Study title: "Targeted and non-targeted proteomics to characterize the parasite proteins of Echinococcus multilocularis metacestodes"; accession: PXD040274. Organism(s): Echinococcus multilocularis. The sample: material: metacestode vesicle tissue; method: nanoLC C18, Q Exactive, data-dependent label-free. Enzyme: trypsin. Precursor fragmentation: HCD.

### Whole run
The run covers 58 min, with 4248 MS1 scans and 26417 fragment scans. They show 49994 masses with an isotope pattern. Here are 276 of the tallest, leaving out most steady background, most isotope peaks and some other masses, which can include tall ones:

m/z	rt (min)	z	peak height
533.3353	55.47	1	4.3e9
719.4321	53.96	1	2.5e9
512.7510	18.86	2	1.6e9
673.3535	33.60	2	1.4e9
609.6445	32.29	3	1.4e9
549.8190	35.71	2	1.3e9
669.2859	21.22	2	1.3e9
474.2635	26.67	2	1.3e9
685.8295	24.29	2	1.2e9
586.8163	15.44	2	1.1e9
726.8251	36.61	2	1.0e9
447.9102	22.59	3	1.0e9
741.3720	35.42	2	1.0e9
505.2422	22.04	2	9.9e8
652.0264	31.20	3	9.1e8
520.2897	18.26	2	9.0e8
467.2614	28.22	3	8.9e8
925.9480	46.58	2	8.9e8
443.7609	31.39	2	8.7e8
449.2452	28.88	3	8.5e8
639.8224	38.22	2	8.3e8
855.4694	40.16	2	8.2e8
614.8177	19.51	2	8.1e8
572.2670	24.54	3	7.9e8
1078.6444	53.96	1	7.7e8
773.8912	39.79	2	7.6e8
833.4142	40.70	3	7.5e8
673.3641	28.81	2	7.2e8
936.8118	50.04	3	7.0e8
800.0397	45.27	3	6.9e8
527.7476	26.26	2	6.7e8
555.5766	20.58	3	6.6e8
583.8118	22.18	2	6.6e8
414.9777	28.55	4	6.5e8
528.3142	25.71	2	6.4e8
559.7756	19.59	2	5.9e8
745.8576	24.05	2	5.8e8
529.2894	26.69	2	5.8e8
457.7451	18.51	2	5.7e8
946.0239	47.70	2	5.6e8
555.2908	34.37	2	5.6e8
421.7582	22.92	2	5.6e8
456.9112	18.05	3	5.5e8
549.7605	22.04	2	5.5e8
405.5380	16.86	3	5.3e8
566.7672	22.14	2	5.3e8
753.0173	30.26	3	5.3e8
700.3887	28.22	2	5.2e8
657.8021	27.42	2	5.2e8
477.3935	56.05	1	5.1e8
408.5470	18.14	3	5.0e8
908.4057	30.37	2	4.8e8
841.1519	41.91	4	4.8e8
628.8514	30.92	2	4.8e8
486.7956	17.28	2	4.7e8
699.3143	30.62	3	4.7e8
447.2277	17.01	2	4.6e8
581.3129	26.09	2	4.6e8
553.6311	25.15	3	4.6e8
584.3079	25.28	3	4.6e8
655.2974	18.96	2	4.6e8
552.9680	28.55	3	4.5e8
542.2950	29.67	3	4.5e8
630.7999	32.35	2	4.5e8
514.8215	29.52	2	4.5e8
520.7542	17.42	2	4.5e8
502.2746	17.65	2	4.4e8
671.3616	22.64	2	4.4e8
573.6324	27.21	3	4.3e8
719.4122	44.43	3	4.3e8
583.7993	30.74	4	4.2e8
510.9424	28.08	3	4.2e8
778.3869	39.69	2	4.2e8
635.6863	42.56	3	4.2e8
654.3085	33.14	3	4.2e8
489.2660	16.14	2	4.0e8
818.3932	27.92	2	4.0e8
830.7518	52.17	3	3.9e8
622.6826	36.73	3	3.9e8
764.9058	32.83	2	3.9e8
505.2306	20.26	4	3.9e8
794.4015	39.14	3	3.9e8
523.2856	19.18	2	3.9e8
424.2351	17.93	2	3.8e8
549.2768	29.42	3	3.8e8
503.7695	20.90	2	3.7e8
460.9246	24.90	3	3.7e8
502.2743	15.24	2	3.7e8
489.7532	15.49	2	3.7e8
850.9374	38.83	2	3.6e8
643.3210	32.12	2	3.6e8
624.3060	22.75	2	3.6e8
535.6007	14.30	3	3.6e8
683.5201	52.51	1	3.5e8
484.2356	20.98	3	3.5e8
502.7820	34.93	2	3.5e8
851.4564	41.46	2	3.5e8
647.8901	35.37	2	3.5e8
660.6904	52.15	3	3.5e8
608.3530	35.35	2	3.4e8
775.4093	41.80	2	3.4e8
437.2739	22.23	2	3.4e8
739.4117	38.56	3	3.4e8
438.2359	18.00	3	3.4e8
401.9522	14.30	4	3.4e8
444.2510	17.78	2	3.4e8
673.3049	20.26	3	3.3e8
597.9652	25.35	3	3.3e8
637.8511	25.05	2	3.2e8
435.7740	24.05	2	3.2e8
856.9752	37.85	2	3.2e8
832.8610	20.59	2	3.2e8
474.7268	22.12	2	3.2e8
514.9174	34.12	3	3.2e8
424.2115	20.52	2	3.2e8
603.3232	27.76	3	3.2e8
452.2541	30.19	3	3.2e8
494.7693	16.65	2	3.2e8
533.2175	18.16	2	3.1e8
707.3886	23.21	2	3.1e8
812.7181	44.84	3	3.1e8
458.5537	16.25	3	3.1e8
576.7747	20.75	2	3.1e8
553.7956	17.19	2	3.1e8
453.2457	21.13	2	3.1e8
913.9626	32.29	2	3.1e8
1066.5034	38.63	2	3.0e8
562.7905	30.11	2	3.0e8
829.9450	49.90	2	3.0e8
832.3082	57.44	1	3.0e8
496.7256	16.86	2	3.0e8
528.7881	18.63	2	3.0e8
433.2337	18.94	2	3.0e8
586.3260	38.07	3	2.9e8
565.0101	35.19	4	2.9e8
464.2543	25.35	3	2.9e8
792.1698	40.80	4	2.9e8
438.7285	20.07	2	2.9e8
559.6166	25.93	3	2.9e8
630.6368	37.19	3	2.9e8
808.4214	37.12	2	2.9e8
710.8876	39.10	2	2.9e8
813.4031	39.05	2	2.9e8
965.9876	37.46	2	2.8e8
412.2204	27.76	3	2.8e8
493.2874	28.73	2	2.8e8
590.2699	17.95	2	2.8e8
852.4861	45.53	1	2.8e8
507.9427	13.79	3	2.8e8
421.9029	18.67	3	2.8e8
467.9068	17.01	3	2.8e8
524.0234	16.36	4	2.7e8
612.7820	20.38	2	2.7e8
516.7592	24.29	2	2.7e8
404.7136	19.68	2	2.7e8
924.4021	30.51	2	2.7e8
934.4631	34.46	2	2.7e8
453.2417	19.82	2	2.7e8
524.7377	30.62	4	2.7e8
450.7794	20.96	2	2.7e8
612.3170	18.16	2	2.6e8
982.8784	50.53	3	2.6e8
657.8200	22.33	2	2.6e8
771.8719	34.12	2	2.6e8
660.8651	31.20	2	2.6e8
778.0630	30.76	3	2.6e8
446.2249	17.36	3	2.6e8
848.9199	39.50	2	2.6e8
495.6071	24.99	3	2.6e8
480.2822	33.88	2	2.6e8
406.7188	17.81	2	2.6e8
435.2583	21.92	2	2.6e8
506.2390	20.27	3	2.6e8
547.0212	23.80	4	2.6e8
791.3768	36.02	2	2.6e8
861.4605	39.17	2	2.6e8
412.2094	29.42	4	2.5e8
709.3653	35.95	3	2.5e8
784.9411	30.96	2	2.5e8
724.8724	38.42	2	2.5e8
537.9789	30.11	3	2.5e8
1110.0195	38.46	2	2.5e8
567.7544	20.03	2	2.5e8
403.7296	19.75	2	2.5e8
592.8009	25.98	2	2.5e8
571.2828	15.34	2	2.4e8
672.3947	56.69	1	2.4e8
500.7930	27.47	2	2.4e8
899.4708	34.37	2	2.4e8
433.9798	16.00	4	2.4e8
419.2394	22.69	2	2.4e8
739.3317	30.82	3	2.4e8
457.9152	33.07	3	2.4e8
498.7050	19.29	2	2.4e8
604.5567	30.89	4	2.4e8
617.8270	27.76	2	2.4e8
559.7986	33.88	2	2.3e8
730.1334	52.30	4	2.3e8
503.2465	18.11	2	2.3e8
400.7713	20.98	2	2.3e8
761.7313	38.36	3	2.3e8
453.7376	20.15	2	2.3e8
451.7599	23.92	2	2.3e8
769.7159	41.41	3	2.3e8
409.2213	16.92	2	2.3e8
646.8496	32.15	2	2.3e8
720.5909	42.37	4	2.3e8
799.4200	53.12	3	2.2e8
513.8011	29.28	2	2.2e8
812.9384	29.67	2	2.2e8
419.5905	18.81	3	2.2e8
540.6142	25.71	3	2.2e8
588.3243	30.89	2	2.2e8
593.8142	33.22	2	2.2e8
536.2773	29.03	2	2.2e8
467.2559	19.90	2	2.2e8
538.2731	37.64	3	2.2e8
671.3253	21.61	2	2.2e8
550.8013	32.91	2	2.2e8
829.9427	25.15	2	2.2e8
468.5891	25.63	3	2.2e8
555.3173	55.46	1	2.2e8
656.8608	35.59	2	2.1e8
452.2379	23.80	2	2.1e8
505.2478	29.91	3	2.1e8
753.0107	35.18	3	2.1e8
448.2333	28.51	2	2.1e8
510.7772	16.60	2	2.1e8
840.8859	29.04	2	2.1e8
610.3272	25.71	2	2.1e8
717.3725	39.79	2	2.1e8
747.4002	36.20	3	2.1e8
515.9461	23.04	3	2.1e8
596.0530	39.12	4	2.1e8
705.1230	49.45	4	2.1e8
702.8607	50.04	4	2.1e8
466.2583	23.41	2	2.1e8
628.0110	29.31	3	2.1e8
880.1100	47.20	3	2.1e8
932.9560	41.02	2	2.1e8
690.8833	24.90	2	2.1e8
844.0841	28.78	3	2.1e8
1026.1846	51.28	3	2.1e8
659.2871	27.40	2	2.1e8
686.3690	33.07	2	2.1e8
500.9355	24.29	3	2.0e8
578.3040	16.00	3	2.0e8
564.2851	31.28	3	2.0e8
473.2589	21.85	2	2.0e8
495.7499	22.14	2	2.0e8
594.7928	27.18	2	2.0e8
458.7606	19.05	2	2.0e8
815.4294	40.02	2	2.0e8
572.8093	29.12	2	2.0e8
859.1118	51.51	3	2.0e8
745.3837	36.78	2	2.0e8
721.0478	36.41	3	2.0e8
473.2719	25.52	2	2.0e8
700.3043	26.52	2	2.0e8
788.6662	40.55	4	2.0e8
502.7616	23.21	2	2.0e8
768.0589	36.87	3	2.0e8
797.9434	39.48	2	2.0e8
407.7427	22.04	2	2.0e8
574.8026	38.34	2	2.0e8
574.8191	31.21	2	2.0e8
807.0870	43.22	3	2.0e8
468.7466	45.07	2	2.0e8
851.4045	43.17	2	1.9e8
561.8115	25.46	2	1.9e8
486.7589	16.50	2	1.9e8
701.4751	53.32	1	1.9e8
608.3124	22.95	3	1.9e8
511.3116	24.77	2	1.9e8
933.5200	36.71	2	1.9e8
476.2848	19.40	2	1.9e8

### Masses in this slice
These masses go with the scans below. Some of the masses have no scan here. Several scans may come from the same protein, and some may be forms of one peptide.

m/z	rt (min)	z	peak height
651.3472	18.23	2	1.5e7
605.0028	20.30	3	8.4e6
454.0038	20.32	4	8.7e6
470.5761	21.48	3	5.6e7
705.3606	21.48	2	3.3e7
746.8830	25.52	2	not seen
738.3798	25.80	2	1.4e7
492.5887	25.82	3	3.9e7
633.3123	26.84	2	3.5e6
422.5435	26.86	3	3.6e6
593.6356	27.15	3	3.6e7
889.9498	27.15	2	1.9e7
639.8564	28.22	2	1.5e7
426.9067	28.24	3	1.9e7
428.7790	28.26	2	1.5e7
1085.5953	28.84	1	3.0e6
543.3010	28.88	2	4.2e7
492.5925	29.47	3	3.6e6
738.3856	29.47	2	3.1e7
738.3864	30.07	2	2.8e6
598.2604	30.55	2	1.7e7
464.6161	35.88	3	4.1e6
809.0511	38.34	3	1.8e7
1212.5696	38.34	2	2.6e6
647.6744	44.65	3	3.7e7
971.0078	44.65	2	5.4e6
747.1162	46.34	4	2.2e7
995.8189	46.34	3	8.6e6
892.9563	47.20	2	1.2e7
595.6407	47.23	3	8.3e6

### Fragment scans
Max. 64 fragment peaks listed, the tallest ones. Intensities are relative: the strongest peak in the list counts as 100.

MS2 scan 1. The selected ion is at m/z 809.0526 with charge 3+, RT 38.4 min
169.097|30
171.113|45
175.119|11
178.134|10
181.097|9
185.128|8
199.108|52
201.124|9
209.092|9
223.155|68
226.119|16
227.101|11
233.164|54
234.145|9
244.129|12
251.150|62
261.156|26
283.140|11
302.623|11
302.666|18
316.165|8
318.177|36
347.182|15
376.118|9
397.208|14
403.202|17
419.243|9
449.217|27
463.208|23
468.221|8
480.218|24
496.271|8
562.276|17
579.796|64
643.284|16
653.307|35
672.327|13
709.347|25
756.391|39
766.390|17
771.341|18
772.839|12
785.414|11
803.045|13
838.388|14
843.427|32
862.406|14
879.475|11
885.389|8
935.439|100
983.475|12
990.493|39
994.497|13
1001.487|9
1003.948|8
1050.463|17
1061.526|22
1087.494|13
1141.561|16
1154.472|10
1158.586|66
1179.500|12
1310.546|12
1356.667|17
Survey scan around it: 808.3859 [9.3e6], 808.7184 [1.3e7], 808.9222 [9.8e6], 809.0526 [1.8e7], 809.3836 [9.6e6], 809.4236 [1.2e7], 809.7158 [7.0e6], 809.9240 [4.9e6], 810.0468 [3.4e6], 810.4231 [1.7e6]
Peaks accounted for:
y2	261.156
y3	318.177
y4	449.217
y6	653.307
y7	766.390
y8	879.475
y9	994.497
y10	1141.561
b2	251.150
b4	480.218
b5	643.284
b6	771.341
b7	885.389
b10	1154.472
b13++	772.839
y2-NH3	244.129
y10-H2O++	562.276
b3-H2O	347.182
a2	223.155
Best hit: HLNDYQNGPDKFDLLGFMGNK as its M+2 isotope 98%
Protein: MICOS complex subunit MIC60 (EmuJ_000851600, A0A068Y803)

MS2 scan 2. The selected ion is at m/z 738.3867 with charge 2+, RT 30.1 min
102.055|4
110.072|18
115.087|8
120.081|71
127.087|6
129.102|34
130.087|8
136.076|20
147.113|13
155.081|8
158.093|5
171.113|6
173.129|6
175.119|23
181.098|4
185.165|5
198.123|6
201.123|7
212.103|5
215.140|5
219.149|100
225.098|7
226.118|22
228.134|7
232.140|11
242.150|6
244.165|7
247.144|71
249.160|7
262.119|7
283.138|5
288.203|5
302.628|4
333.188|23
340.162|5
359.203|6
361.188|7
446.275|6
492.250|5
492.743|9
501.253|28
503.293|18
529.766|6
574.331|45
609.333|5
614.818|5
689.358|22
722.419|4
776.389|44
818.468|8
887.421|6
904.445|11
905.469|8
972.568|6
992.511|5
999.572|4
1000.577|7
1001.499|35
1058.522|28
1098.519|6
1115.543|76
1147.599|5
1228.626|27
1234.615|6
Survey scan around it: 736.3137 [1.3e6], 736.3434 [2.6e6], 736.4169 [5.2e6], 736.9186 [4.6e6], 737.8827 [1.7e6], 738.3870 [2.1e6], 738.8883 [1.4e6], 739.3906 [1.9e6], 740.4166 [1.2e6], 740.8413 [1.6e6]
Peaks accounted for:
y1	175.119
y2	232.140
y3	333.188
y4	446.275
y5	503.293
y6	574.331
y7	689.358
y8	776.389
y9	904.445
y10	1001.499
y10++	501.253
y11	1058.522
y11++	529.766
y12	1115.543
y13	1228.626
y13++	614.818
b2	247.144
y1-NH3	158.093
y9-NH3	887.421
y10-H2O++	492.250
y10-NH3++	492.743
y12-NH3	1098.519
a2	219.149
internal GP-CO	127.087
internal GP	155.081
internal IG	171.113
internal PQ-CO	198.123
internal GGP	212.103
internal LT	215.140
internal PQ	226.118
internal IGG	228.134
internal AGL	242.150
internal GPQ	283.138
internal GGPQ	340.162
imm F	120.081
Best hit: FVIGGPQSDAGLTGR as its M+1 isotope 90%

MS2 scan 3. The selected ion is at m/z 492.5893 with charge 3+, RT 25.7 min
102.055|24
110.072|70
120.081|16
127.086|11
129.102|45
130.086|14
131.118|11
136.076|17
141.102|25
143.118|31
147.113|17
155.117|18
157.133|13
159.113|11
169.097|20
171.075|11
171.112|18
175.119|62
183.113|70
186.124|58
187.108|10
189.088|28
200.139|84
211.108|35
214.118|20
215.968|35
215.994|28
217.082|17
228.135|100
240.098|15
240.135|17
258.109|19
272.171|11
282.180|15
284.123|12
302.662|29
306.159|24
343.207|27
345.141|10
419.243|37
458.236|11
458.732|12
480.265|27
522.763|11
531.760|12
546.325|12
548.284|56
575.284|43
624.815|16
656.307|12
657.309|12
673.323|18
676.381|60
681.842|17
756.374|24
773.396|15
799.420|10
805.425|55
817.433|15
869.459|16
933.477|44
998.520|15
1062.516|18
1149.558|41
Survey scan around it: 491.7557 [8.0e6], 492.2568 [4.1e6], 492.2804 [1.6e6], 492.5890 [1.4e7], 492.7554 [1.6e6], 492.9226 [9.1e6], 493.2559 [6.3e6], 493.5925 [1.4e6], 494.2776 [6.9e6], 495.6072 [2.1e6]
Peaks accounted for:
y1	175.119
y2	306.159
y3	419.243
y4	548.284
y5	676.381
y6	805.425
y7	933.477
y8	1062.516
y8++	531.760
y9	1149.558
y9++	575.284
y10++	624.815
y11++	681.842
b2	228.135
y7-H2O++	458.236
y7-NH3++	458.732
y8-H2O++	522.763
y11-NH3++	673.323
b2-NH3	211.108
a2	200.139
internal VS-CO	159.113
internal VS-H2O	169.097
internal NV-CO	186.124
internal VS	187.108
internal SE-CO	189.088
internal NV	214.118
internal SE	217.082
internal EQ-H2O	240.098
internal EQ	258.109
internal SEQ	345.141
imm E	102.055
Best hit: LNVSEQEKELMR 99%
Protein: MICOS complex subunit MIC60 (EmuJ_000851600, A0A068Y803)

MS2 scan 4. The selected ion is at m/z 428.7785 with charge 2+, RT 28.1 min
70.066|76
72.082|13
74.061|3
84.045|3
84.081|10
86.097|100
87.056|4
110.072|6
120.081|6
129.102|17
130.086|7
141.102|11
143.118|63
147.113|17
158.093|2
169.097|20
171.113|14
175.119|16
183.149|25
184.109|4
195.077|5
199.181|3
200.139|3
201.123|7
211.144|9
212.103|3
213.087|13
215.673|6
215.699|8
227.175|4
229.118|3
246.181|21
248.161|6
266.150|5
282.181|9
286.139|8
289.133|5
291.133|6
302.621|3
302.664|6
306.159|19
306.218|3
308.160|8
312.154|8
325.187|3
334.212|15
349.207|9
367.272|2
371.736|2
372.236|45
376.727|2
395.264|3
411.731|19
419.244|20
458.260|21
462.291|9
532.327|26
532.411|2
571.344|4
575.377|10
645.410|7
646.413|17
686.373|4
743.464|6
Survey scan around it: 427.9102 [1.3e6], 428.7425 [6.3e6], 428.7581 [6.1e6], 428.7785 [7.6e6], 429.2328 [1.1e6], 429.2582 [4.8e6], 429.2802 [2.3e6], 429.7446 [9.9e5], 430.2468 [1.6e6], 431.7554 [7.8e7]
Peaks accounted for:
y1	147.113
y2	248.161
y3	349.207
y4	462.291
y5	575.377
y6	646.413
y7	743.464
y7++	372.236
b2	211.144
b3	282.181
b4	395.264
y1-H2O	129.102
y1-NH3	130.086
a2	183.149
a4	367.272
internal PA-CO	141.102
internal PA	169.097
internal IL-CO	199.181
internal IL	227.175
imm P	70.066
imm T	74.061
imm K-NH3	84.081
imm L/I	86.097
Best hit: LPAILTTK 99%
Protein: MICOS complex subunit MIC60 (EmuJ_000851600, A0A068Y803)
Probable co-eluting peptide: NPILIMR (2+), giving y1 175.119, b2 212.103, y2 306.159, b3 325.187, y3 419.244, y4 532.327, y5 645.410

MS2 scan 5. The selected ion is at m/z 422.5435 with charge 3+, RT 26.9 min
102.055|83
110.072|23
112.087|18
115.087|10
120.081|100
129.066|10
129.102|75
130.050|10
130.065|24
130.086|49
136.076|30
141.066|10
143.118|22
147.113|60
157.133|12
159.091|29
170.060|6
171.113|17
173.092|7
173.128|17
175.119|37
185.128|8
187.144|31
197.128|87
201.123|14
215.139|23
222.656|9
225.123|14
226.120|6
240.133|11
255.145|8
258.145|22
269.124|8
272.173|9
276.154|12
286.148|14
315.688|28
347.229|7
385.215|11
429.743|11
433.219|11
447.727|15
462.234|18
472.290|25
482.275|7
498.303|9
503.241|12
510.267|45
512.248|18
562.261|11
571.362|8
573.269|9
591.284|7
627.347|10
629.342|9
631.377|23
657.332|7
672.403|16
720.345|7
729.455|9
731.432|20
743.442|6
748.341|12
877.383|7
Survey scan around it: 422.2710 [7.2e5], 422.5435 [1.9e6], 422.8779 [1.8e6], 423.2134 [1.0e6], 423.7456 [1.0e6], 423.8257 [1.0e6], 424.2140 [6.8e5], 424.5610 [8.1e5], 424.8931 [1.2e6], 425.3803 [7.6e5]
Peaks accounted for:
y1	147.113
y2	276.154
y3	462.234
y6++	447.727
y7++	512.248
y1-H2O	129.102
y1-NH3	130.086
y2-H2O	258.145
y4-H2O	573.269
y7-H2O++	503.241
b2-H2O	225.123
b4-H2O	510.267
b5-H2O	657.332
a1	102.055
a2	215.139
internal ER	286.148
internal ERF	433.219
internal ERFE	562.261
imm R-NH3	112.087
imm F	120.081
imm W	159.091
Best hit: ELERFEWEK 99%
Protein: MICOS complex subunit MIC60 (EmuJ_000851600, A0A068Y803)

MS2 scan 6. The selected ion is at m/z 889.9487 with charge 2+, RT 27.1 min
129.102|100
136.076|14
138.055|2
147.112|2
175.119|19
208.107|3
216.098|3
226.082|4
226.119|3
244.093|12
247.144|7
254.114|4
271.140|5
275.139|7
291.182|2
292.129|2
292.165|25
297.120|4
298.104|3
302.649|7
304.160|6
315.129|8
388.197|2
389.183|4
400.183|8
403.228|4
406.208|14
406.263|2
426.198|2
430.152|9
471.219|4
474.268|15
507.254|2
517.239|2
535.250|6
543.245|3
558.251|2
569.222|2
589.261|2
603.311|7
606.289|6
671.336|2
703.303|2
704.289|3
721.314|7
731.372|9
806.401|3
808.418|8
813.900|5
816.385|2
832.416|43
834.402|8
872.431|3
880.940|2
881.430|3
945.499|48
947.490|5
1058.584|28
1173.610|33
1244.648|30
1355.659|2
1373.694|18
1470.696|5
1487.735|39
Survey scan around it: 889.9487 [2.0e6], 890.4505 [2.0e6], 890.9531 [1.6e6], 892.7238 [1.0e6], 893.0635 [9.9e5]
Peaks accounted for:
y1	175.119
y2	304.160
y3	403.228
y4	474.268
y5	603.311
y6	731.372
y7	832.416
y8	945.499
y9	1058.584
y10	1173.610
y11	1244.648
y12	1373.694
y13	1487.735
y14++	808.418
b2	292.165
b3	406.208
b4	535.250
b5	606.289
b6	721.314
b7	834.402
b8	947.490
y13-NH3	1470.696
b2-NH3	275.139
b3-H2O	388.197
b3-NH3	389.183
b4-H2O	517.239
b5-NH3	589.261
b6-H2O	703.303
b6-NH3	704.289
b7-H2O	816.385
a4	507.254
a7	806.401
p-H2O++	880.940
p-NH3++	881.430
internal NE-CO	216.098
internal NE-H2O	226.082
internal NE	244.093
internal NEA-H2O	297.120
internal NEA	315.129
imm Y	136.076
Best hit: YKNEADIITQEAVER 99%
Protein: MICOS complex subunit MIC60 (EmuJ_000851600, A0A068Y803)

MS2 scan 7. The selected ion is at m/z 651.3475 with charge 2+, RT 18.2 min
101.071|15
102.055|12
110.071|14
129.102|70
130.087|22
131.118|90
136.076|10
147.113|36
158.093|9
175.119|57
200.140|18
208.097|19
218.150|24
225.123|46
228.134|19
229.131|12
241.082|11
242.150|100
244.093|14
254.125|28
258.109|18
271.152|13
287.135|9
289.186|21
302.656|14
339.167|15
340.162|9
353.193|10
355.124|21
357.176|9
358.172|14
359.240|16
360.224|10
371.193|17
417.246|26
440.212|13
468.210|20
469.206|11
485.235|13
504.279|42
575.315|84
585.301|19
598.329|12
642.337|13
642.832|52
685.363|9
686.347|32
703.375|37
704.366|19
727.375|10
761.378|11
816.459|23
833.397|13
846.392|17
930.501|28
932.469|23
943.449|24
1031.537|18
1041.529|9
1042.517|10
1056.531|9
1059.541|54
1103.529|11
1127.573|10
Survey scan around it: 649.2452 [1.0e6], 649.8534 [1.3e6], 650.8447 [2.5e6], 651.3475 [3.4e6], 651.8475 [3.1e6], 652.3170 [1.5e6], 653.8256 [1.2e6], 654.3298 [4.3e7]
Peaks accounted for:
y1	147.113
y2	218.150
y3	289.186
y4	360.224
y5	417.246
y6	504.279
y7	575.315
y8	703.375
y9	816.459
y10	930.501
y11	1059.541
b2	242.150
b3	371.193
b4	485.235
y1-H2O	129.102
y1-NH3	130.087
y2-H2O	200.140
y8-H2O	685.363
y8-NH3	686.347
y11-H2O	1041.529
y11-NH3	1042.517
y12-H2O++	585.301
b2-NH3	225.123
b4-NH3	468.210
p-NH3++	642.337
internal NL	228.134
internal EN	244.093
internal QE	258.109
internal QAS	287.135
internal ENL-H2O	339.167
internal ENL	357.176
imm Q	101.071
imm E	102.055
Best hit: LQENLQASGAAAK as its M+1 isotope 99%
Protein: MICOS complex subunit MIC60 (EmuJ_000851600, A0A068Y803)

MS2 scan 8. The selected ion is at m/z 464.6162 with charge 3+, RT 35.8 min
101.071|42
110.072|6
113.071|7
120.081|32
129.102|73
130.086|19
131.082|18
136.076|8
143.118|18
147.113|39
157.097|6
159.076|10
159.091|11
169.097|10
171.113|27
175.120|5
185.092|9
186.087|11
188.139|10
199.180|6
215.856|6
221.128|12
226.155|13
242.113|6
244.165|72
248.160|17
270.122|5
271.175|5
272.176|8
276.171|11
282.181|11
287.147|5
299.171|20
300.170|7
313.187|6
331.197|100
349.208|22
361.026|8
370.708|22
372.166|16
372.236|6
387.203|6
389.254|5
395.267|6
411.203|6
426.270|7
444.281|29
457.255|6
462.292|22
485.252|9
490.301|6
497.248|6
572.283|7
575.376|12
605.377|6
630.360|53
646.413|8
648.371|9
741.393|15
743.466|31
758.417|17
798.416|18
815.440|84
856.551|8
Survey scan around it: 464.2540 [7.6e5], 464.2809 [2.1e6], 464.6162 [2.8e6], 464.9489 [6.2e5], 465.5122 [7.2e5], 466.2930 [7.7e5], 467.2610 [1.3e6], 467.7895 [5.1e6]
Peaks accounted for:
y1	147.113
y2	248.160
y3	349.208
y4	462.292
y5	575.376
y6	646.413
y7	743.466
y7++	372.236
y8	856.551
b2	159.076
b6	648.371
y1-H2O	129.102
y1-NH3	130.086
y3-H2O	331.197
y4-H2O	444.281
b3-H2O	242.113
b6-H2O	630.360
a2	131.082
internal LPA	282.181
internal FKL	389.254
internal LPAI	395.267
internal TFKL	490.301
imm F	120.081
Best hit: ASTFKLPAILTTK as its M+1 isotope 99%
Protein: MICOS complex subunit MIC60 (EmuJ_000851600, A0A068Y803)

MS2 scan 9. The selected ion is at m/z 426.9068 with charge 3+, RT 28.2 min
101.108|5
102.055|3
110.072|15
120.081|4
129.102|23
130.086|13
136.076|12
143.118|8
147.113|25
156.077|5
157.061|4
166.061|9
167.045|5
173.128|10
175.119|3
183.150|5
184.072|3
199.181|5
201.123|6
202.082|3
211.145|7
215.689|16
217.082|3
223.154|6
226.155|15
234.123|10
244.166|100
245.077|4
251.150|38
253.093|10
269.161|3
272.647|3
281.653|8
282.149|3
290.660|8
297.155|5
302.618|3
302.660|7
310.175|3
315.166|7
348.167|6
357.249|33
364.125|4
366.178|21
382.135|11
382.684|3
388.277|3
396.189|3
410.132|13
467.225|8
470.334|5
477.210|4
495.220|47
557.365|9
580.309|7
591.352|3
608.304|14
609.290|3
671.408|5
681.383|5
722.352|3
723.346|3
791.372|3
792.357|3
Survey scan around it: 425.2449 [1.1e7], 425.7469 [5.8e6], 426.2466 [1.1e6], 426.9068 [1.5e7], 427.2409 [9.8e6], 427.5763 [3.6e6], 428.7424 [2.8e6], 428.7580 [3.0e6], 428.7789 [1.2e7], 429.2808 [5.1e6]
Peaks accounted for:
y1	147.113
y2	244.166
y3	357.249
y4	470.334
y5	557.365
y6	671.408
b2	251.150
b3	366.178
b4	495.220
b5	608.304
b6	722.352
y1-H2O	129.102
y1-NH3	130.086
y2-H2O	226.155
b3-H2O	348.167
b4-H2O	477.210
b7-H2O	791.372
b7-NH3	792.357
b7-H2O++	396.189
a2	223.154
a4	467.225
a5	580.309
internal SI-CO	173.128
internal LP-CO	183.150
internal NS-H2O	184.072
internal SI	201.123
internal NS	202.082
internal LP	211.145
internal DE-CO	217.082
internal DE	245.077
internal HD	253.093
internal INS-H2O	297.155
internal INS	315.166
internal HDE-H2O	364.125
internal HDE	382.135
imm K	101.108
imm E	102.055
imm H	110.072
Best hit: LHDEINSILPK 99%
Protein: MICOS complex subunit MIC60 (EmuJ_000851600, A0A068Y803)

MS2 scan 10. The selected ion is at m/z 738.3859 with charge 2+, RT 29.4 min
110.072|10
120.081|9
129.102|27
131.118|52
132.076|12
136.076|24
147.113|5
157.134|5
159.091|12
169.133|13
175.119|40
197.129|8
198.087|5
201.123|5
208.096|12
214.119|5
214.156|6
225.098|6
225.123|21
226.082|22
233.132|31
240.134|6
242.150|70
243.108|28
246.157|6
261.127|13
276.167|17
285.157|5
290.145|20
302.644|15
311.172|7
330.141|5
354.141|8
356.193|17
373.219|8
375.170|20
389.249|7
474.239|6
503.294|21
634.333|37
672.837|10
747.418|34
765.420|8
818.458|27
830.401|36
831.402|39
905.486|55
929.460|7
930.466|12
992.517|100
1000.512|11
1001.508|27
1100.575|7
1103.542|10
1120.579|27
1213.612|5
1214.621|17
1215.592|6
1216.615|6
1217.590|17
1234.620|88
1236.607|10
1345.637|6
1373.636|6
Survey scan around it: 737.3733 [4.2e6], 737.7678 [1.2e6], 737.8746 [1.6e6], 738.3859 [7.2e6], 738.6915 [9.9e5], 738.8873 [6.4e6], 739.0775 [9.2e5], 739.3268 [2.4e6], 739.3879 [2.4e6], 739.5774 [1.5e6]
Peaks accounted for:
y1	175.119
y2	276.167
y3	389.249
y4	503.294
y5	634.333
y6	747.418
y7	818.458
y8	905.486
y9	992.517
y10	1120.579
y11	1234.620
b2	242.150
b3	356.193
y10-NH3	1103.542
y11-H2O	1216.615
y11-NH3	1217.590
y12-H2O++	672.837
b2-NH3	225.123
a2	214.156
internal QN	243.108
internal NQS	330.141
Best hit: LQNQSSALMNLTR 99%
Protein: MICOS complex subunit MIC60 (EmuJ_000851600, A0A068Y803)

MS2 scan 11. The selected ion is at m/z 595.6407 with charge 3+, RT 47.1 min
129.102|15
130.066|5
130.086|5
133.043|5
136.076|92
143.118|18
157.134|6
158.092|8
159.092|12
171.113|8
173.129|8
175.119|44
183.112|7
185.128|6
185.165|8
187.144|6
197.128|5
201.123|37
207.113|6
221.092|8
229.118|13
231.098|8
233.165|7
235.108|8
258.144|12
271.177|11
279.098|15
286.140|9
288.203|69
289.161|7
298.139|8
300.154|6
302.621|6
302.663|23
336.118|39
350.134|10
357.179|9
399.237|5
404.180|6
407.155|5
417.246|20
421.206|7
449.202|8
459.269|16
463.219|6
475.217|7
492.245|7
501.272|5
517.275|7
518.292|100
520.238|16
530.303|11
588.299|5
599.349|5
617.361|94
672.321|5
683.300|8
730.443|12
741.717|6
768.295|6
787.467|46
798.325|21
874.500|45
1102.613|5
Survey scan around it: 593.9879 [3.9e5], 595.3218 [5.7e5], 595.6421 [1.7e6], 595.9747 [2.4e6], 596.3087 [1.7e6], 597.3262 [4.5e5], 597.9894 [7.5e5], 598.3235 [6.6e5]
Peaks accounted for:
y1	175.119
y2	288.203
y3	417.246
y4	518.292
y5	617.361
y6	730.443
y7	787.467
y8	874.500
y10	1102.613
b2	221.092
b3	336.118
b4	449.202
b5	520.238
b6	683.300
b7	798.325
y1-NH3	158.092
y2-NH3	271.177
y3-H2O	399.237
y4-NH3	501.272
y5-H2O	599.349
a4	421.206
a5	492.245
internal GL-CO	143.118
internal LA-CO	157.134
internal GL	171.113
internal LS-CO	173.129
internal LS-H2O	183.112
internal LA	185.128
internal LS	201.123
internal AY-CO	207.113
internal DL	229.118
internal TE	231.098
internal AY	235.108
internal LSG	258.144
internal YD	279.098
internal GDL	286.140
internal DLA	300.154
internal AYD	350.134
internal GDLA	357.179
internal DLAY	463.219
imm Y	136.076
Best hit: YGDLAYDLSGLVTEIR 99%
Protein: MICOS complex subunit MIC60 (EmuJ_000851600, A0A068Y803)

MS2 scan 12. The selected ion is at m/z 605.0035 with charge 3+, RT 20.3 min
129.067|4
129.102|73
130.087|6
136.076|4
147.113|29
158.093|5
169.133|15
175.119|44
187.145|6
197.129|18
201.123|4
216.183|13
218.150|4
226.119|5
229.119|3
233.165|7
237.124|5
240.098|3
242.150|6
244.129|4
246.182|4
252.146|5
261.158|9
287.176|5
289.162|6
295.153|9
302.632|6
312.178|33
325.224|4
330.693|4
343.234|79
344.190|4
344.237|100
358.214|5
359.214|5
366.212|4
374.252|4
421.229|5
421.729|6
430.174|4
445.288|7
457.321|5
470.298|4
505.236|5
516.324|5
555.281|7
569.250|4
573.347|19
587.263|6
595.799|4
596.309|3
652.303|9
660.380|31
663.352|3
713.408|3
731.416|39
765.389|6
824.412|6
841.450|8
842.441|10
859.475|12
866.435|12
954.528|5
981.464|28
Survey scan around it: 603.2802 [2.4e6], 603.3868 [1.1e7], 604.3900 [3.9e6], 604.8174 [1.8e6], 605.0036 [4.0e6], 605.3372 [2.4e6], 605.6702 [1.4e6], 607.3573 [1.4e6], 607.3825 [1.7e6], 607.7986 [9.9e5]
Peaks accounted for:
y1	175.119
y3	374.252
y4	445.288
y5	516.324
y6	573.347
y6++	287.176
y7	660.380
y7++	330.693
y8	731.416
y8++	366.212
y9	859.475
b2	229.119
b4	470.298
b7	841.450
b7++	421.229
b8	954.528
y1-NH3	158.093
y8-H2O	713.408
y9-NH3	842.441
y9-NH3++	421.729
y13-H2O++	663.352
b7-NH3	824.412
a2	201.123
Best hit: LDKLQENLQASGAAAKR 99%
Protein: MICOS complex subunit MIC60 (EmuJ_000851600, A0A068Y803)

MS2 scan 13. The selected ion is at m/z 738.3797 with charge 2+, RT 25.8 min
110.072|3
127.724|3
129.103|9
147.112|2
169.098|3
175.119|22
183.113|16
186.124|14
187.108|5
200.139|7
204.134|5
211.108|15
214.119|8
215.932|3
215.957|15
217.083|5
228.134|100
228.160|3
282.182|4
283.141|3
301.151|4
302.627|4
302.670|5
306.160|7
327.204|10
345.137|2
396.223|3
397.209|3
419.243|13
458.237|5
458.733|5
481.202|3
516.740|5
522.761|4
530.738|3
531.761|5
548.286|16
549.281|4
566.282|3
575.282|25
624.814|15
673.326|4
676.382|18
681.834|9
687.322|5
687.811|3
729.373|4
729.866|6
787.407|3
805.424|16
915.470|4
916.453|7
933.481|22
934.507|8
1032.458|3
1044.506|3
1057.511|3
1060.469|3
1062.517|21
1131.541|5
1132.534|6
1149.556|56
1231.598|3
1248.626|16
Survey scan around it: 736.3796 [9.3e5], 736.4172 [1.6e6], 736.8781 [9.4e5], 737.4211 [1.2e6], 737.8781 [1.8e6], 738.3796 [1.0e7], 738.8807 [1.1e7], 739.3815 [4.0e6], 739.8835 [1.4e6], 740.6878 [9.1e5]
Same neutral mass as scan 3, at another charge and at about the same time. Shared peaks include scan 3's y6, y7, y8, y8++, y9, y9++, y10++ and y11++.
Peaks accounted for:
y1	175.119
y2	306.160
y3	419.243
y4	548.286
y5	676.382
y6	805.424
y7	933.481
y8	1062.517
y8++	531.761
y9	1149.556
y9++	575.282
y10	1248.626
y10++	624.814
y11++	681.834
b2	228.134
b3	327.204
b9	1057.511
y6-H2O	787.407
y7-H2O	915.470
y7-NH3	916.453
y7-H2O++	458.237
y7-NH3++	458.733
y8-H2O	1044.506
y8-H2O++	522.761
y9-H2O	1131.541
y9-NH3	1132.534
y9-H2O++	566.282
y10-NH3	1231.598
y11-NH3++	673.326
b2-NH3	211.108
b4-H2O	396.223
b4-NH3	397.209
a2	200.139
p-H2O++	729.373
p-NH3++	729.866
internal VS-H2O	169.098
internal NV-CO	186.124
internal VS	187.108
internal NV	214.119
internal SE	217.083
internal NVS-H2O	283.141
internal NVS	301.151
internal SEQ	345.137
Best hit: LNVSEQEKELMR 99%
Protein: MICOS complex subunit MIC60 (EmuJ_000851600, A0A068Y803)

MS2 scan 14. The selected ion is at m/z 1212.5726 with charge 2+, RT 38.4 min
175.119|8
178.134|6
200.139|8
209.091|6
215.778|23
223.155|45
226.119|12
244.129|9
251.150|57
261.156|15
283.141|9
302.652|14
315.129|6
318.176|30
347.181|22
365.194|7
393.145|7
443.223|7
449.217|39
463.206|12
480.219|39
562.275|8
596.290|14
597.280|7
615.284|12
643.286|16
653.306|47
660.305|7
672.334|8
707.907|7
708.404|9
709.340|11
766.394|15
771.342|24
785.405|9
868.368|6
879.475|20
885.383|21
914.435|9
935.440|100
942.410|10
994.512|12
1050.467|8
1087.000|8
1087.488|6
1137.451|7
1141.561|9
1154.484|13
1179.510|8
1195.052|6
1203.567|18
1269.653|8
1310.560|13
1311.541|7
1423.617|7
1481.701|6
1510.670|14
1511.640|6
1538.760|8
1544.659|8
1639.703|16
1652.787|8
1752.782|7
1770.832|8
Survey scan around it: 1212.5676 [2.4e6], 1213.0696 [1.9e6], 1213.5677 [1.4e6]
Peaks accounted for:
y2	261.156
y3	318.176
y4	449.217
y5	596.290
y6	653.306
y7	766.394
y8	879.475
y9	994.512
y10	1141.561
y11	1269.653
y14	1538.760
y15	1652.787
y19++	1087.000
b2	251.150
b3	365.194
b4	480.219
b5	643.286
b6	771.342
b7	885.383
b8	942.410
b10	1154.484
b13	1544.659
b15	1770.832
b16++	914.435
y2-NH3	244.129
y10-H2O++	562.275
b3-H2O	347.181
b7-NH3	868.368
b10-NH3	1137.451
a2	223.155
a5	615.284
p-NH3++	1203.567
Best hit: HLNDYQNGPDKFDLLGFMGNK as its M+1 isotope 99%
Protein: MICOS complex subunit MIC60 (EmuJ_000851600, A0A068Y803)

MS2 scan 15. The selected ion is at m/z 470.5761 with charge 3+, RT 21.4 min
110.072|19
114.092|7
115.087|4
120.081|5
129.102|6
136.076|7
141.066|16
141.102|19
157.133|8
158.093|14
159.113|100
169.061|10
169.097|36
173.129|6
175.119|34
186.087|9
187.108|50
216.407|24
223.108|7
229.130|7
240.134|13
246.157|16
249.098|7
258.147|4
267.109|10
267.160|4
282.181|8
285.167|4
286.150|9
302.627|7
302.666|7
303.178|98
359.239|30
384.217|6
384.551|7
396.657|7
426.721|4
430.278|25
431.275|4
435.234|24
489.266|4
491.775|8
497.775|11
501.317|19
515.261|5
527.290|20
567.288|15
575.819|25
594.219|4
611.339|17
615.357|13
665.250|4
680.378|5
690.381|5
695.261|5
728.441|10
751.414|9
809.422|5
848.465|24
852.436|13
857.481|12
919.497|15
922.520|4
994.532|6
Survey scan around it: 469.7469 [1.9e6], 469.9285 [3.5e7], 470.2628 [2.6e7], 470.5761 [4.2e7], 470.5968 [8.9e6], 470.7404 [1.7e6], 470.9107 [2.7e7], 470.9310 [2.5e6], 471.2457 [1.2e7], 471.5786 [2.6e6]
Peaks accounted for:
y1	175.119
y2	246.157
y3	359.239
y4	430.278
y5	501.317
y6	615.357
y7	728.441
y8	857.481
y9	994.532
y9++	497.775
b2	186.087
y2-NH3	229.130
y9-NH3++	489.266
b2-NH3	169.061
b6-NH3	665.250
a2	158.093
imm H	110.072
Best hit: ANTEHELNAALAR 99%
Protein: MICOS complex subunit MIC60 (EmuJ_000851600, A0A068Y803)

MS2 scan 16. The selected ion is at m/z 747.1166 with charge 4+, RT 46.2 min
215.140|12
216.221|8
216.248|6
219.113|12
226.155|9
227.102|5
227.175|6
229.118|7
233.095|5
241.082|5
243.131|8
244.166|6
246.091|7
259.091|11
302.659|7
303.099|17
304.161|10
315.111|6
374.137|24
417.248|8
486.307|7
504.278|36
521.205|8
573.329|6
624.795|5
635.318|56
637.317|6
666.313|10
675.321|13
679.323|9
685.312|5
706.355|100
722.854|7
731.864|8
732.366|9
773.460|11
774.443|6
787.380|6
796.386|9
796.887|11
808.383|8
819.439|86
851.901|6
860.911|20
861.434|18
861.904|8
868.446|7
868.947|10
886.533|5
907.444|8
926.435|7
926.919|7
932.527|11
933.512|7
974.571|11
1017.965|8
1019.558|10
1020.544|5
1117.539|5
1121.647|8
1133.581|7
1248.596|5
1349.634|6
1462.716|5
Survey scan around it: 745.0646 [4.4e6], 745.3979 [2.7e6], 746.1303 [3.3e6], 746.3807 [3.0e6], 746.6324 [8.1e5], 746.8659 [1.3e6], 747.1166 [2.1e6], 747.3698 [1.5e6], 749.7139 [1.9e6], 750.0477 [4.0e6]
Peaks accounted for:
y2	304.161
y3	417.248
y4	504.278
y5	635.318
y6	706.355
y7	819.439
y8	932.527
y9	1019.558
y10	1133.581
y15++	868.947
b2	226.155
b4	486.307
b10	1117.539
b11	1248.596
b11++	624.795
b12	1349.634
b12++	675.321
b13	1462.716
b13++	731.864
b14++	796.386
b15++	860.911
b16++	926.435
b12-H2O++	666.313
b13-H2O++	722.854
b14-H2O++	787.380
b15-H2O++	851.901
b18-H2O++	1017.965
internal TI	215.140
internal LL	227.175
internal MT	233.095
internal EE-H2O	241.082
internal MN	246.091
internal EE	259.091
b13++ M+1	732.366
b14++ M+1	796.887
Best hit: KPFLKDDGSEMTIEEMNSLLAMSLER as its M+1 isotope 98%
Protein: MICOS complex subunit MIC60 (EmuJ_000851600, A0A068Y803)

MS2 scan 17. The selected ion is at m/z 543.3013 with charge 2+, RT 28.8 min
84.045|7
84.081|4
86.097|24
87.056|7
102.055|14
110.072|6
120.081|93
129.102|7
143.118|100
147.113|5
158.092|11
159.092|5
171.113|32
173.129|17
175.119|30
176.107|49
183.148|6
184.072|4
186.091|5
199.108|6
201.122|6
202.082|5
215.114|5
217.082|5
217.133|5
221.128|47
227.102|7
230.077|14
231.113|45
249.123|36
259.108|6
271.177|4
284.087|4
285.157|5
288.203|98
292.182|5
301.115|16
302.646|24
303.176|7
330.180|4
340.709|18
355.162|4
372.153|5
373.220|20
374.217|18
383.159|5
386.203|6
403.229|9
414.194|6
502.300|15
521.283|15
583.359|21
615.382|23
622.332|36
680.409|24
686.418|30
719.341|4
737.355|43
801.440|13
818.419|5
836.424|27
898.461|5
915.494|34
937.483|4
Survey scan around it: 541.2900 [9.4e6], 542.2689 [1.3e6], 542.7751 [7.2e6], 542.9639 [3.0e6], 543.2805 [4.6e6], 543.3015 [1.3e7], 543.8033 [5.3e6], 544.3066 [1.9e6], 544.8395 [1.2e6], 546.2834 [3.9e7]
Peaks accounted for:
y1	175.119
y2	288.203
y3	403.229
y4	502.300
y5	615.382
y6	686.418
y7	801.440
y8	915.494
b2	171.113
b3	285.157
y1-NH3	158.092
y2-NH3	271.177
y3-NH3	386.203
y8-NH3	898.461
b4-NH3	383.159
a2	143.118
internal NDA	301.115
imm L/I	86.097
imm N	87.056
Best hit: AVNDALVDLR 99%
Protein: MICOS complex subunit MIC60 (EmuJ_000851600, A0A068Y803)

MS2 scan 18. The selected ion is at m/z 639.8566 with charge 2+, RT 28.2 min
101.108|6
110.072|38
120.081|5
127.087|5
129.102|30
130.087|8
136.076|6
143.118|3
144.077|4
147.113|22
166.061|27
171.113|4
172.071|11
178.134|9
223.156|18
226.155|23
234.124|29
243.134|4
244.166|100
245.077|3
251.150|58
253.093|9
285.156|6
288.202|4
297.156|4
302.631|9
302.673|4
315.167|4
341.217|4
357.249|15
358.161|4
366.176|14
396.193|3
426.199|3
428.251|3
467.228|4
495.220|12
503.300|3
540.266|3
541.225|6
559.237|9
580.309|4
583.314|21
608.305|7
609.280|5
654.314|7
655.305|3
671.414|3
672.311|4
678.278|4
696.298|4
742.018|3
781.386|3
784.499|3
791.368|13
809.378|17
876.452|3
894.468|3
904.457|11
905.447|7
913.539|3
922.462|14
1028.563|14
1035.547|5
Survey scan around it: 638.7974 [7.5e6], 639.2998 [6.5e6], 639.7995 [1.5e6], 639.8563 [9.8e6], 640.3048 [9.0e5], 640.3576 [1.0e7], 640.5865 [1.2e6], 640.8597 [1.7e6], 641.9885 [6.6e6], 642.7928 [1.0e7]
The same neutral mass as scan 9, in a different charge state and at about the same time. Shared peaks include that scan's b2, b3, b4, b5, y1, y2, y3 and y6.
Peaks accounted for:
y1	147.113
y2	244.166
y3	357.249
y6	671.414
y7	784.499
y8	913.539
y9	1028.563
y10++	583.314
b2	251.150
b3	366.176
b4	495.220
b5	608.305
b7	809.378
b8	922.462
b9	1035.547
y1-H2O	129.102
y1-NH3	130.087
y2-H2O	226.155
b7-H2O	791.368
b8-H2O	904.457
a2	223.156
a4	467.228
a5	580.309
a7	781.386
a8	894.468
internal EI	243.134
internal DE	245.077
internal HD	253.093
internal INS-H2O	297.156
internal INS	315.167
internal DEI	358.161
internal INSI	428.251
imm K	101.108
imm H	110.072
Best hit: LHDEINSILPK 99%
Protein: MICOS complex subunit MIC60 (EmuJ_000851600, A0A068Y803)

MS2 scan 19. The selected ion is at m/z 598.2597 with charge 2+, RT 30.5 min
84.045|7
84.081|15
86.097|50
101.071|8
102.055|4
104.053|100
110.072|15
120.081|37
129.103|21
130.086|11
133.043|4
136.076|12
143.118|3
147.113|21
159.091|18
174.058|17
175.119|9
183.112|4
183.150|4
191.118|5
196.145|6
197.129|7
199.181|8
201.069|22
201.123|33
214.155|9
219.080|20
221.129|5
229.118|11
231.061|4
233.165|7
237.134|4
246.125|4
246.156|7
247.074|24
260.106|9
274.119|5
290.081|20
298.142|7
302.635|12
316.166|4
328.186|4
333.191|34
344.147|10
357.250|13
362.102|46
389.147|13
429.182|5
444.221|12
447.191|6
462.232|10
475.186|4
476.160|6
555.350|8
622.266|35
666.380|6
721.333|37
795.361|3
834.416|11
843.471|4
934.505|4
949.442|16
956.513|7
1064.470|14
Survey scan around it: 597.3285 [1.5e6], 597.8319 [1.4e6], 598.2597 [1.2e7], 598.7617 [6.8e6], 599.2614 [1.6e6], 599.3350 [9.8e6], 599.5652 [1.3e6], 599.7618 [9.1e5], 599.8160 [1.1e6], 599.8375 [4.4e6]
Peaks accounted for:
y1	147.113
y2	333.191
y3	462.232
y4	622.266
y5	721.333
y6	834.416
y7	949.442
y8	1064.470
b2	247.074
b3	362.102
b4	475.186
y1-H2O	129.103
y1-NH3	130.086
y2-NH3	316.166
y3-H2O	444.221
a2	219.080
a4	447.191
internal DI-CO	201.123
internal DI	229.118
internal DD	231.061
internal VC(+57.02)	260.106
internal C(+57.02)E	290.081
internal DIV	328.186
internal DDI	344.147
internal VC(+57.02)E	389.147
internal C(+57.02)EW	476.160
imm E-H2O	84.045
imm K-NH3	84.081
imm L/I	86.097
imm E	102.055
imm M	104.053
imm C(cam)	133.043
imm W	159.091
Best hit: MDDIVC(+57.02)EWK 99%
Protein: MICOS complex subunit MIC60 (EmuJ_000851600, A0A068Y803)

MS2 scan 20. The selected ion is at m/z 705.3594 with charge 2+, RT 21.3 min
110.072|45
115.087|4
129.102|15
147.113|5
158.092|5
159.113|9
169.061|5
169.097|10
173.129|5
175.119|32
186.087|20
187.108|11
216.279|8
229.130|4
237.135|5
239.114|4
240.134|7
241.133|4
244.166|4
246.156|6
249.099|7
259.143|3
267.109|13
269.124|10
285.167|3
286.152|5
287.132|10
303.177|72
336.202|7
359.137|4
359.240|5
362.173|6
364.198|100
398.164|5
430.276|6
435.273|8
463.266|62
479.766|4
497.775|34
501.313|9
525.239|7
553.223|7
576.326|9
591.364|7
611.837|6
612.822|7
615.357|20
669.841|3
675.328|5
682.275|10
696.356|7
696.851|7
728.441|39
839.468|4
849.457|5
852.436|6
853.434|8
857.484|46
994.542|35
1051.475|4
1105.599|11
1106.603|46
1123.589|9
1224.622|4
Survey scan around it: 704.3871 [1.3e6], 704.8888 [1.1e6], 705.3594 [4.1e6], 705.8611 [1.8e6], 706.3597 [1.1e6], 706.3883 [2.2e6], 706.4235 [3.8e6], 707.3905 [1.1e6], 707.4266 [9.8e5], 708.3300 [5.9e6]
Same neutral mass as scan 15, at another charge and at about the same time. The peaks in common include scan 15's y3, y4, y5, y6, y7, y8, y9 and y9++.
Peaks accounted for:
y1	175.119
y2	246.156
y3	359.240
y4	430.276
y5	501.313
y6	615.357
y7	728.441
y8	857.484
y9	994.542
y9++	497.775
y10	1123.589
y11	1224.622
y11++	612.822
y12++	669.841
b2	186.087
b3	287.132
b6	682.275
b10	1051.475
y2-NH3	229.130
y8-H2O	839.468
b2-NH3	169.061
b3-H2O	269.124
b4-H2O	398.164
a2	158.092
a3	259.143
p-H2O++	696.356
p-NH3++	696.851
internal EH-CO	239.114
internal EH-H2O	249.099
internal EH	267.109
imm H	110.072
Best hit: ANTEHELNAALAR 99%
Protein: MICOS complex subunit MIC60 (EmuJ_000851600, A0A068Y803)

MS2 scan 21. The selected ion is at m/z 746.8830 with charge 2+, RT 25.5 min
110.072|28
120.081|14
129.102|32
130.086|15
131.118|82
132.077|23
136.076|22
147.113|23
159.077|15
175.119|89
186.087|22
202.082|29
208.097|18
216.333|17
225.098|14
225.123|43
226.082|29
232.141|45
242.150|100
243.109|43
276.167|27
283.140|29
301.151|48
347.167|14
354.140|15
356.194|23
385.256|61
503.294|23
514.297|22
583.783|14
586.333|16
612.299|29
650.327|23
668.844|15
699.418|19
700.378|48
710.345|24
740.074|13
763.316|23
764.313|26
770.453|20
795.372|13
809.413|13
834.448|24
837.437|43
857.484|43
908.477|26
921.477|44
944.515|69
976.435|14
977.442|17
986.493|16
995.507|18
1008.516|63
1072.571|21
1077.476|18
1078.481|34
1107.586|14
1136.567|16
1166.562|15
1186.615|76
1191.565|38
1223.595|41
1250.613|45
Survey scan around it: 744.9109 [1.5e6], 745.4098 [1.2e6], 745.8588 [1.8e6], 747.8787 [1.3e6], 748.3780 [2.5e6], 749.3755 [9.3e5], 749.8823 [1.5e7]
Peaks accounted for:
y1	175.119
y2	276.167
y4	503.294
y5	650.327
y7	834.448
y8	921.477
y9	1008.516
y10	1136.567
y11	1250.613
b2	242.150
b3	356.194
y5-CH4SO	586.333
y6-CH4SO	699.418
y7-CH4SO	770.453
y8-CH4SO	857.484
y9-CH4SO	944.515
y10-CH4SO	1072.571
y11-CH4SO	1186.615
b2-NH3	225.123
Best hit: LQNQSSALM(+15.99)NLTR as its M+1 isotope 99%
Protein: MICOS complex subunit MIC60 (EmuJ_000851600, A0A068Y803)

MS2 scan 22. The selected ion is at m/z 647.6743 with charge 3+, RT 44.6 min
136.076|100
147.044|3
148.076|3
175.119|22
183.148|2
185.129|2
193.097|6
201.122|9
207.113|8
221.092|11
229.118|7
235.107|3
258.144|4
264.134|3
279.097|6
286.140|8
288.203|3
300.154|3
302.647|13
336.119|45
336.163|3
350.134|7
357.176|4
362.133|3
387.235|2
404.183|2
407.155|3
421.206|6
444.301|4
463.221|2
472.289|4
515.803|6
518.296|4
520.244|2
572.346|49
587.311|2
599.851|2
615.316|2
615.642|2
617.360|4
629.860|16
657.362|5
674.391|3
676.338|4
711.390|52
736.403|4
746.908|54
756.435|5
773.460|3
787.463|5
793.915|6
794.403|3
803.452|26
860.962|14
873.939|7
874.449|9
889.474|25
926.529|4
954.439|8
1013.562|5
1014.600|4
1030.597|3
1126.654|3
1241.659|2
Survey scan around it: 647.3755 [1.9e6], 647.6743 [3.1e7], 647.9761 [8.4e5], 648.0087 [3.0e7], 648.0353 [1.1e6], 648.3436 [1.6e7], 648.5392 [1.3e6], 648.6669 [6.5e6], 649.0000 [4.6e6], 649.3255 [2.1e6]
Against scan 11, this peptide measures about 156.10 Da heavier. The peaks in common include that scan's b2, b3, b5 and y1. Shifted by that mass: that scan's y2 to 444.301 (y3 here), y4 to 674.391 (y5 here), y5 to 773.460 (y6 here), y8 to 1030.597 (y9 here).
Peaks accounted for:
y1	175.119
y3	444.301
y5	674.391
y6	773.460
y6++	387.235
y8++	472.289
y9	1030.597
y9++	515.803
y10++	572.346
y11++	629.860
y12++	711.390
y13++	746.908
y14++	803.452
y15++	860.962
y16++	889.474
b2	221.092
b3	336.119
b5	520.244
y5-NH3	657.362
y6-NH3	756.435
y9-NH3	1013.562
y10-NH3	1126.654
a2	193.097
internal LA	185.129
internal LS	201.122
internal AY-CO	207.113
internal DL	229.118
internal AY	235.107
internal LSG	258.144
internal YD	279.097
internal GDL	286.140
internal DLA	300.154
internal AYD	350.134
internal GDLA	357.176
internal DLAY	463.221
imm Y	136.076
Best hit: YGDLAYDLSGLVTEIRR 99%
Protein: MICOS complex subunit MIC60 (EmuJ_000851600, A0A068Y803)

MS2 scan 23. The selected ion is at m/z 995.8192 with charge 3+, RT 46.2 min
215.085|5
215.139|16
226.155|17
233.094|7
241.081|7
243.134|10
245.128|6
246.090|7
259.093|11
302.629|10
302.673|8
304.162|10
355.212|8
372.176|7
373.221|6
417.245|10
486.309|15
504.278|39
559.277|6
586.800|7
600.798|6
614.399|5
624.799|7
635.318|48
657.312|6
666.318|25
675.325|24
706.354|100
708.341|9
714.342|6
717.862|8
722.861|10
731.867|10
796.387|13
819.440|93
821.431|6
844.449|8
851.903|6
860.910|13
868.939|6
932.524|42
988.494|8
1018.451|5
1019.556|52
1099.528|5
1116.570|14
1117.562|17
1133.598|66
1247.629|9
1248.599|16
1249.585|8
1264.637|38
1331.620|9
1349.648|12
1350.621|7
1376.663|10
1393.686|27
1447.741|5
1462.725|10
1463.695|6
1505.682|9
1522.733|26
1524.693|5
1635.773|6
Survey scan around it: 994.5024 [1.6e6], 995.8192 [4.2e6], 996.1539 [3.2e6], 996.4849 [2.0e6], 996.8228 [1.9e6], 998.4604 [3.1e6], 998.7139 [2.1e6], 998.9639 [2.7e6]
Peaks accounted for:
y2	304.162
y3	417.245
y4	504.278
y5	635.318
y6	706.354
y7	819.440
y8	932.524
y9	1019.556
y10	1133.598
y11	1264.637
y12	1393.686
y13	1522.733
y15++	868.939
b2	226.155
b3	373.221
b4	486.309
b5	614.399
b7	844.449
b10	1117.562
b10++	559.277
b11	1248.599
b11++	624.799
b12	1349.648
b12++	675.325
b13	1462.725
b13++	731.867
b14++	796.387
b15++	860.910
y10-NH3	1116.570
y12-NH3	1376.663
b3-H2O	355.212
b12-H2O	1331.620
b12-H2O++	666.318
b13-H2O++	722.861
b15-H2O++	851.903
b18-NH3++	1018.451
internal MT-H2O	215.085
internal TI	215.139
internal MT	233.094
internal EE-H2O	241.081
internal IE	243.134
internal PF	245.128
internal MN	246.090
internal EE	259.093
internal IEE	372.176
Best hit: KPFLKDDGSEMTIEEMNSLLAMSLER as its M+1 isotope 99%
Protein: MICOS complex subunit MIC60 (EmuJ_000851600, A0A068Y803)

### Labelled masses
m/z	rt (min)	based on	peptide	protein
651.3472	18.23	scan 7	LQENLQASGAAAK as its M+1 isotope	MICOS complex subunit MIC60 (A0A068Y803)
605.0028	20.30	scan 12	LDKLQENLQASGAAAKR	MICOS complex subunit MIC60 (A0A068Y803)
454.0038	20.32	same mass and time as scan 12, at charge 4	LDKLQENLQASGAAAKR	MICOS complex subunit MIC60 (A0A068Y803)
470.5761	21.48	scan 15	ANTEHELNAALAR	MICOS complex subunit MIC60 (A0A068Y803)
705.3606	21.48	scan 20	ANTEHELNAALAR	MICOS complex subunit MIC60 (A0A068Y803)
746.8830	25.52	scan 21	LQNQSSALM(+15.99)NLTR as its M+1 isotope	MICOS complex subunit MIC60 (A0A068Y803)
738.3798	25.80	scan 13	LNVSEQEKELMR	MICOS complex subunit MIC60 (A0A068Y803)
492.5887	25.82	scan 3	LNVSEQEKELMR	MICOS complex subunit MIC60 (A0A068Y803)
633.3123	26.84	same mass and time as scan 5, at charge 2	ELERFEWEK	MICOS complex subunit MIC60 (A0A068Y803)
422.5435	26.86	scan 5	ELERFEWEK	MICOS complex subunit MIC60 (A0A068Y803)
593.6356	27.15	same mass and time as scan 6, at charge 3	YKNEADIITQEAVER	MICOS complex subunit MIC60 (A0A068Y803)
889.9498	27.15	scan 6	YKNEADIITQEAVER	MICOS complex subunit MIC60 (A0A068Y803)
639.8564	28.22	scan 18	LHDEINSILPK	MICOS complex subunit MIC60 (A0A068Y803)
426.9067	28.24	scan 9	LHDEINSILPK	MICOS complex subunit MIC60 (A0A068Y803)
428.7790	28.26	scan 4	LPAILTTK	MICOS complex subunit MIC60 (A0A068Y803)
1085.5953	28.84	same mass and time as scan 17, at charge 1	AVNDALVDLR	MICOS complex subunit MIC60 (A0A068Y803)
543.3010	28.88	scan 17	AVNDALVDLR	MICOS complex subunit MIC60 (A0A068Y803)
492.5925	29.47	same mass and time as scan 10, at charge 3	LQNQSSALMNLTR	MICOS complex subunit MIC60 (A0A068Y803)
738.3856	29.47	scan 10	LQNQSSALMNLTR	MICOS complex subunit MIC60 (A0A068Y803)
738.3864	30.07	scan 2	FVIGGPQSDAGLTGR as its M+1 isotope	-
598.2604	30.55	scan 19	MDDIVC(+57.02)EWK	MICOS complex subunit MIC60 (A0A068Y803)
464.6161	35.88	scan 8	ASTFKLPAILTTK as its M+1 isotope	MICOS complex subunit MIC60 (A0A068Y803)
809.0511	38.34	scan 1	HLNDYQNGPDKFDLLGFMGNK as its M+2 isotope	MICOS complex subunit MIC60 (A0A068Y803)
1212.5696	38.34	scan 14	HLNDYQNGPDKFDLLGFMGNK as its M+1 isotope	MICOS complex subunit MIC60 (A0A068Y803)
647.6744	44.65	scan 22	YGDLAYDLSGLVTEIRR	MICOS complex subunit MIC60 (A0A068Y803)
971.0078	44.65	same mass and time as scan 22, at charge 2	YGDLAYDLSGLVTEIRR	MICOS complex subunit MIC60 (A0A068Y803)
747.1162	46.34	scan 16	KPFLKDDGSEMTIEEMNSLLAMSLER as its M+1 isotope	MICOS complex subunit MIC60 (A0A068Y803)
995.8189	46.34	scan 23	KPFLKDDGSEMTIEEMNSLLAMSLER as its M+1 isotope	MICOS complex subunit MIC60 (A0A068Y803)
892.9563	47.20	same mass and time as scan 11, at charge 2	YGDLAYDLSGLVTEIR	MICOS complex subunit MIC60 (A0A068Y803)
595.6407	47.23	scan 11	YGDLAYDLSGLVTEIR	MICOS complex subunit MIC60 (A0A068Y803)

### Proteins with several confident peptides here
- Scans 1, 3, 4, 5, 6, 7, 8, 9, 10, 11, 12, 13, 14, 15, 16, 17, 18, 19, 20, 21, 22 and 23: 16 peptides of MICOS complex subunit MIC60 (EmuJ_000851600, A0A068Y803). These scans cover residues 4-12, 15-27, 80-89, 98-118, 149-160, 166-195, 204-214, 219-261, 270-284, 294-302 and 306-318 of its 626 residues.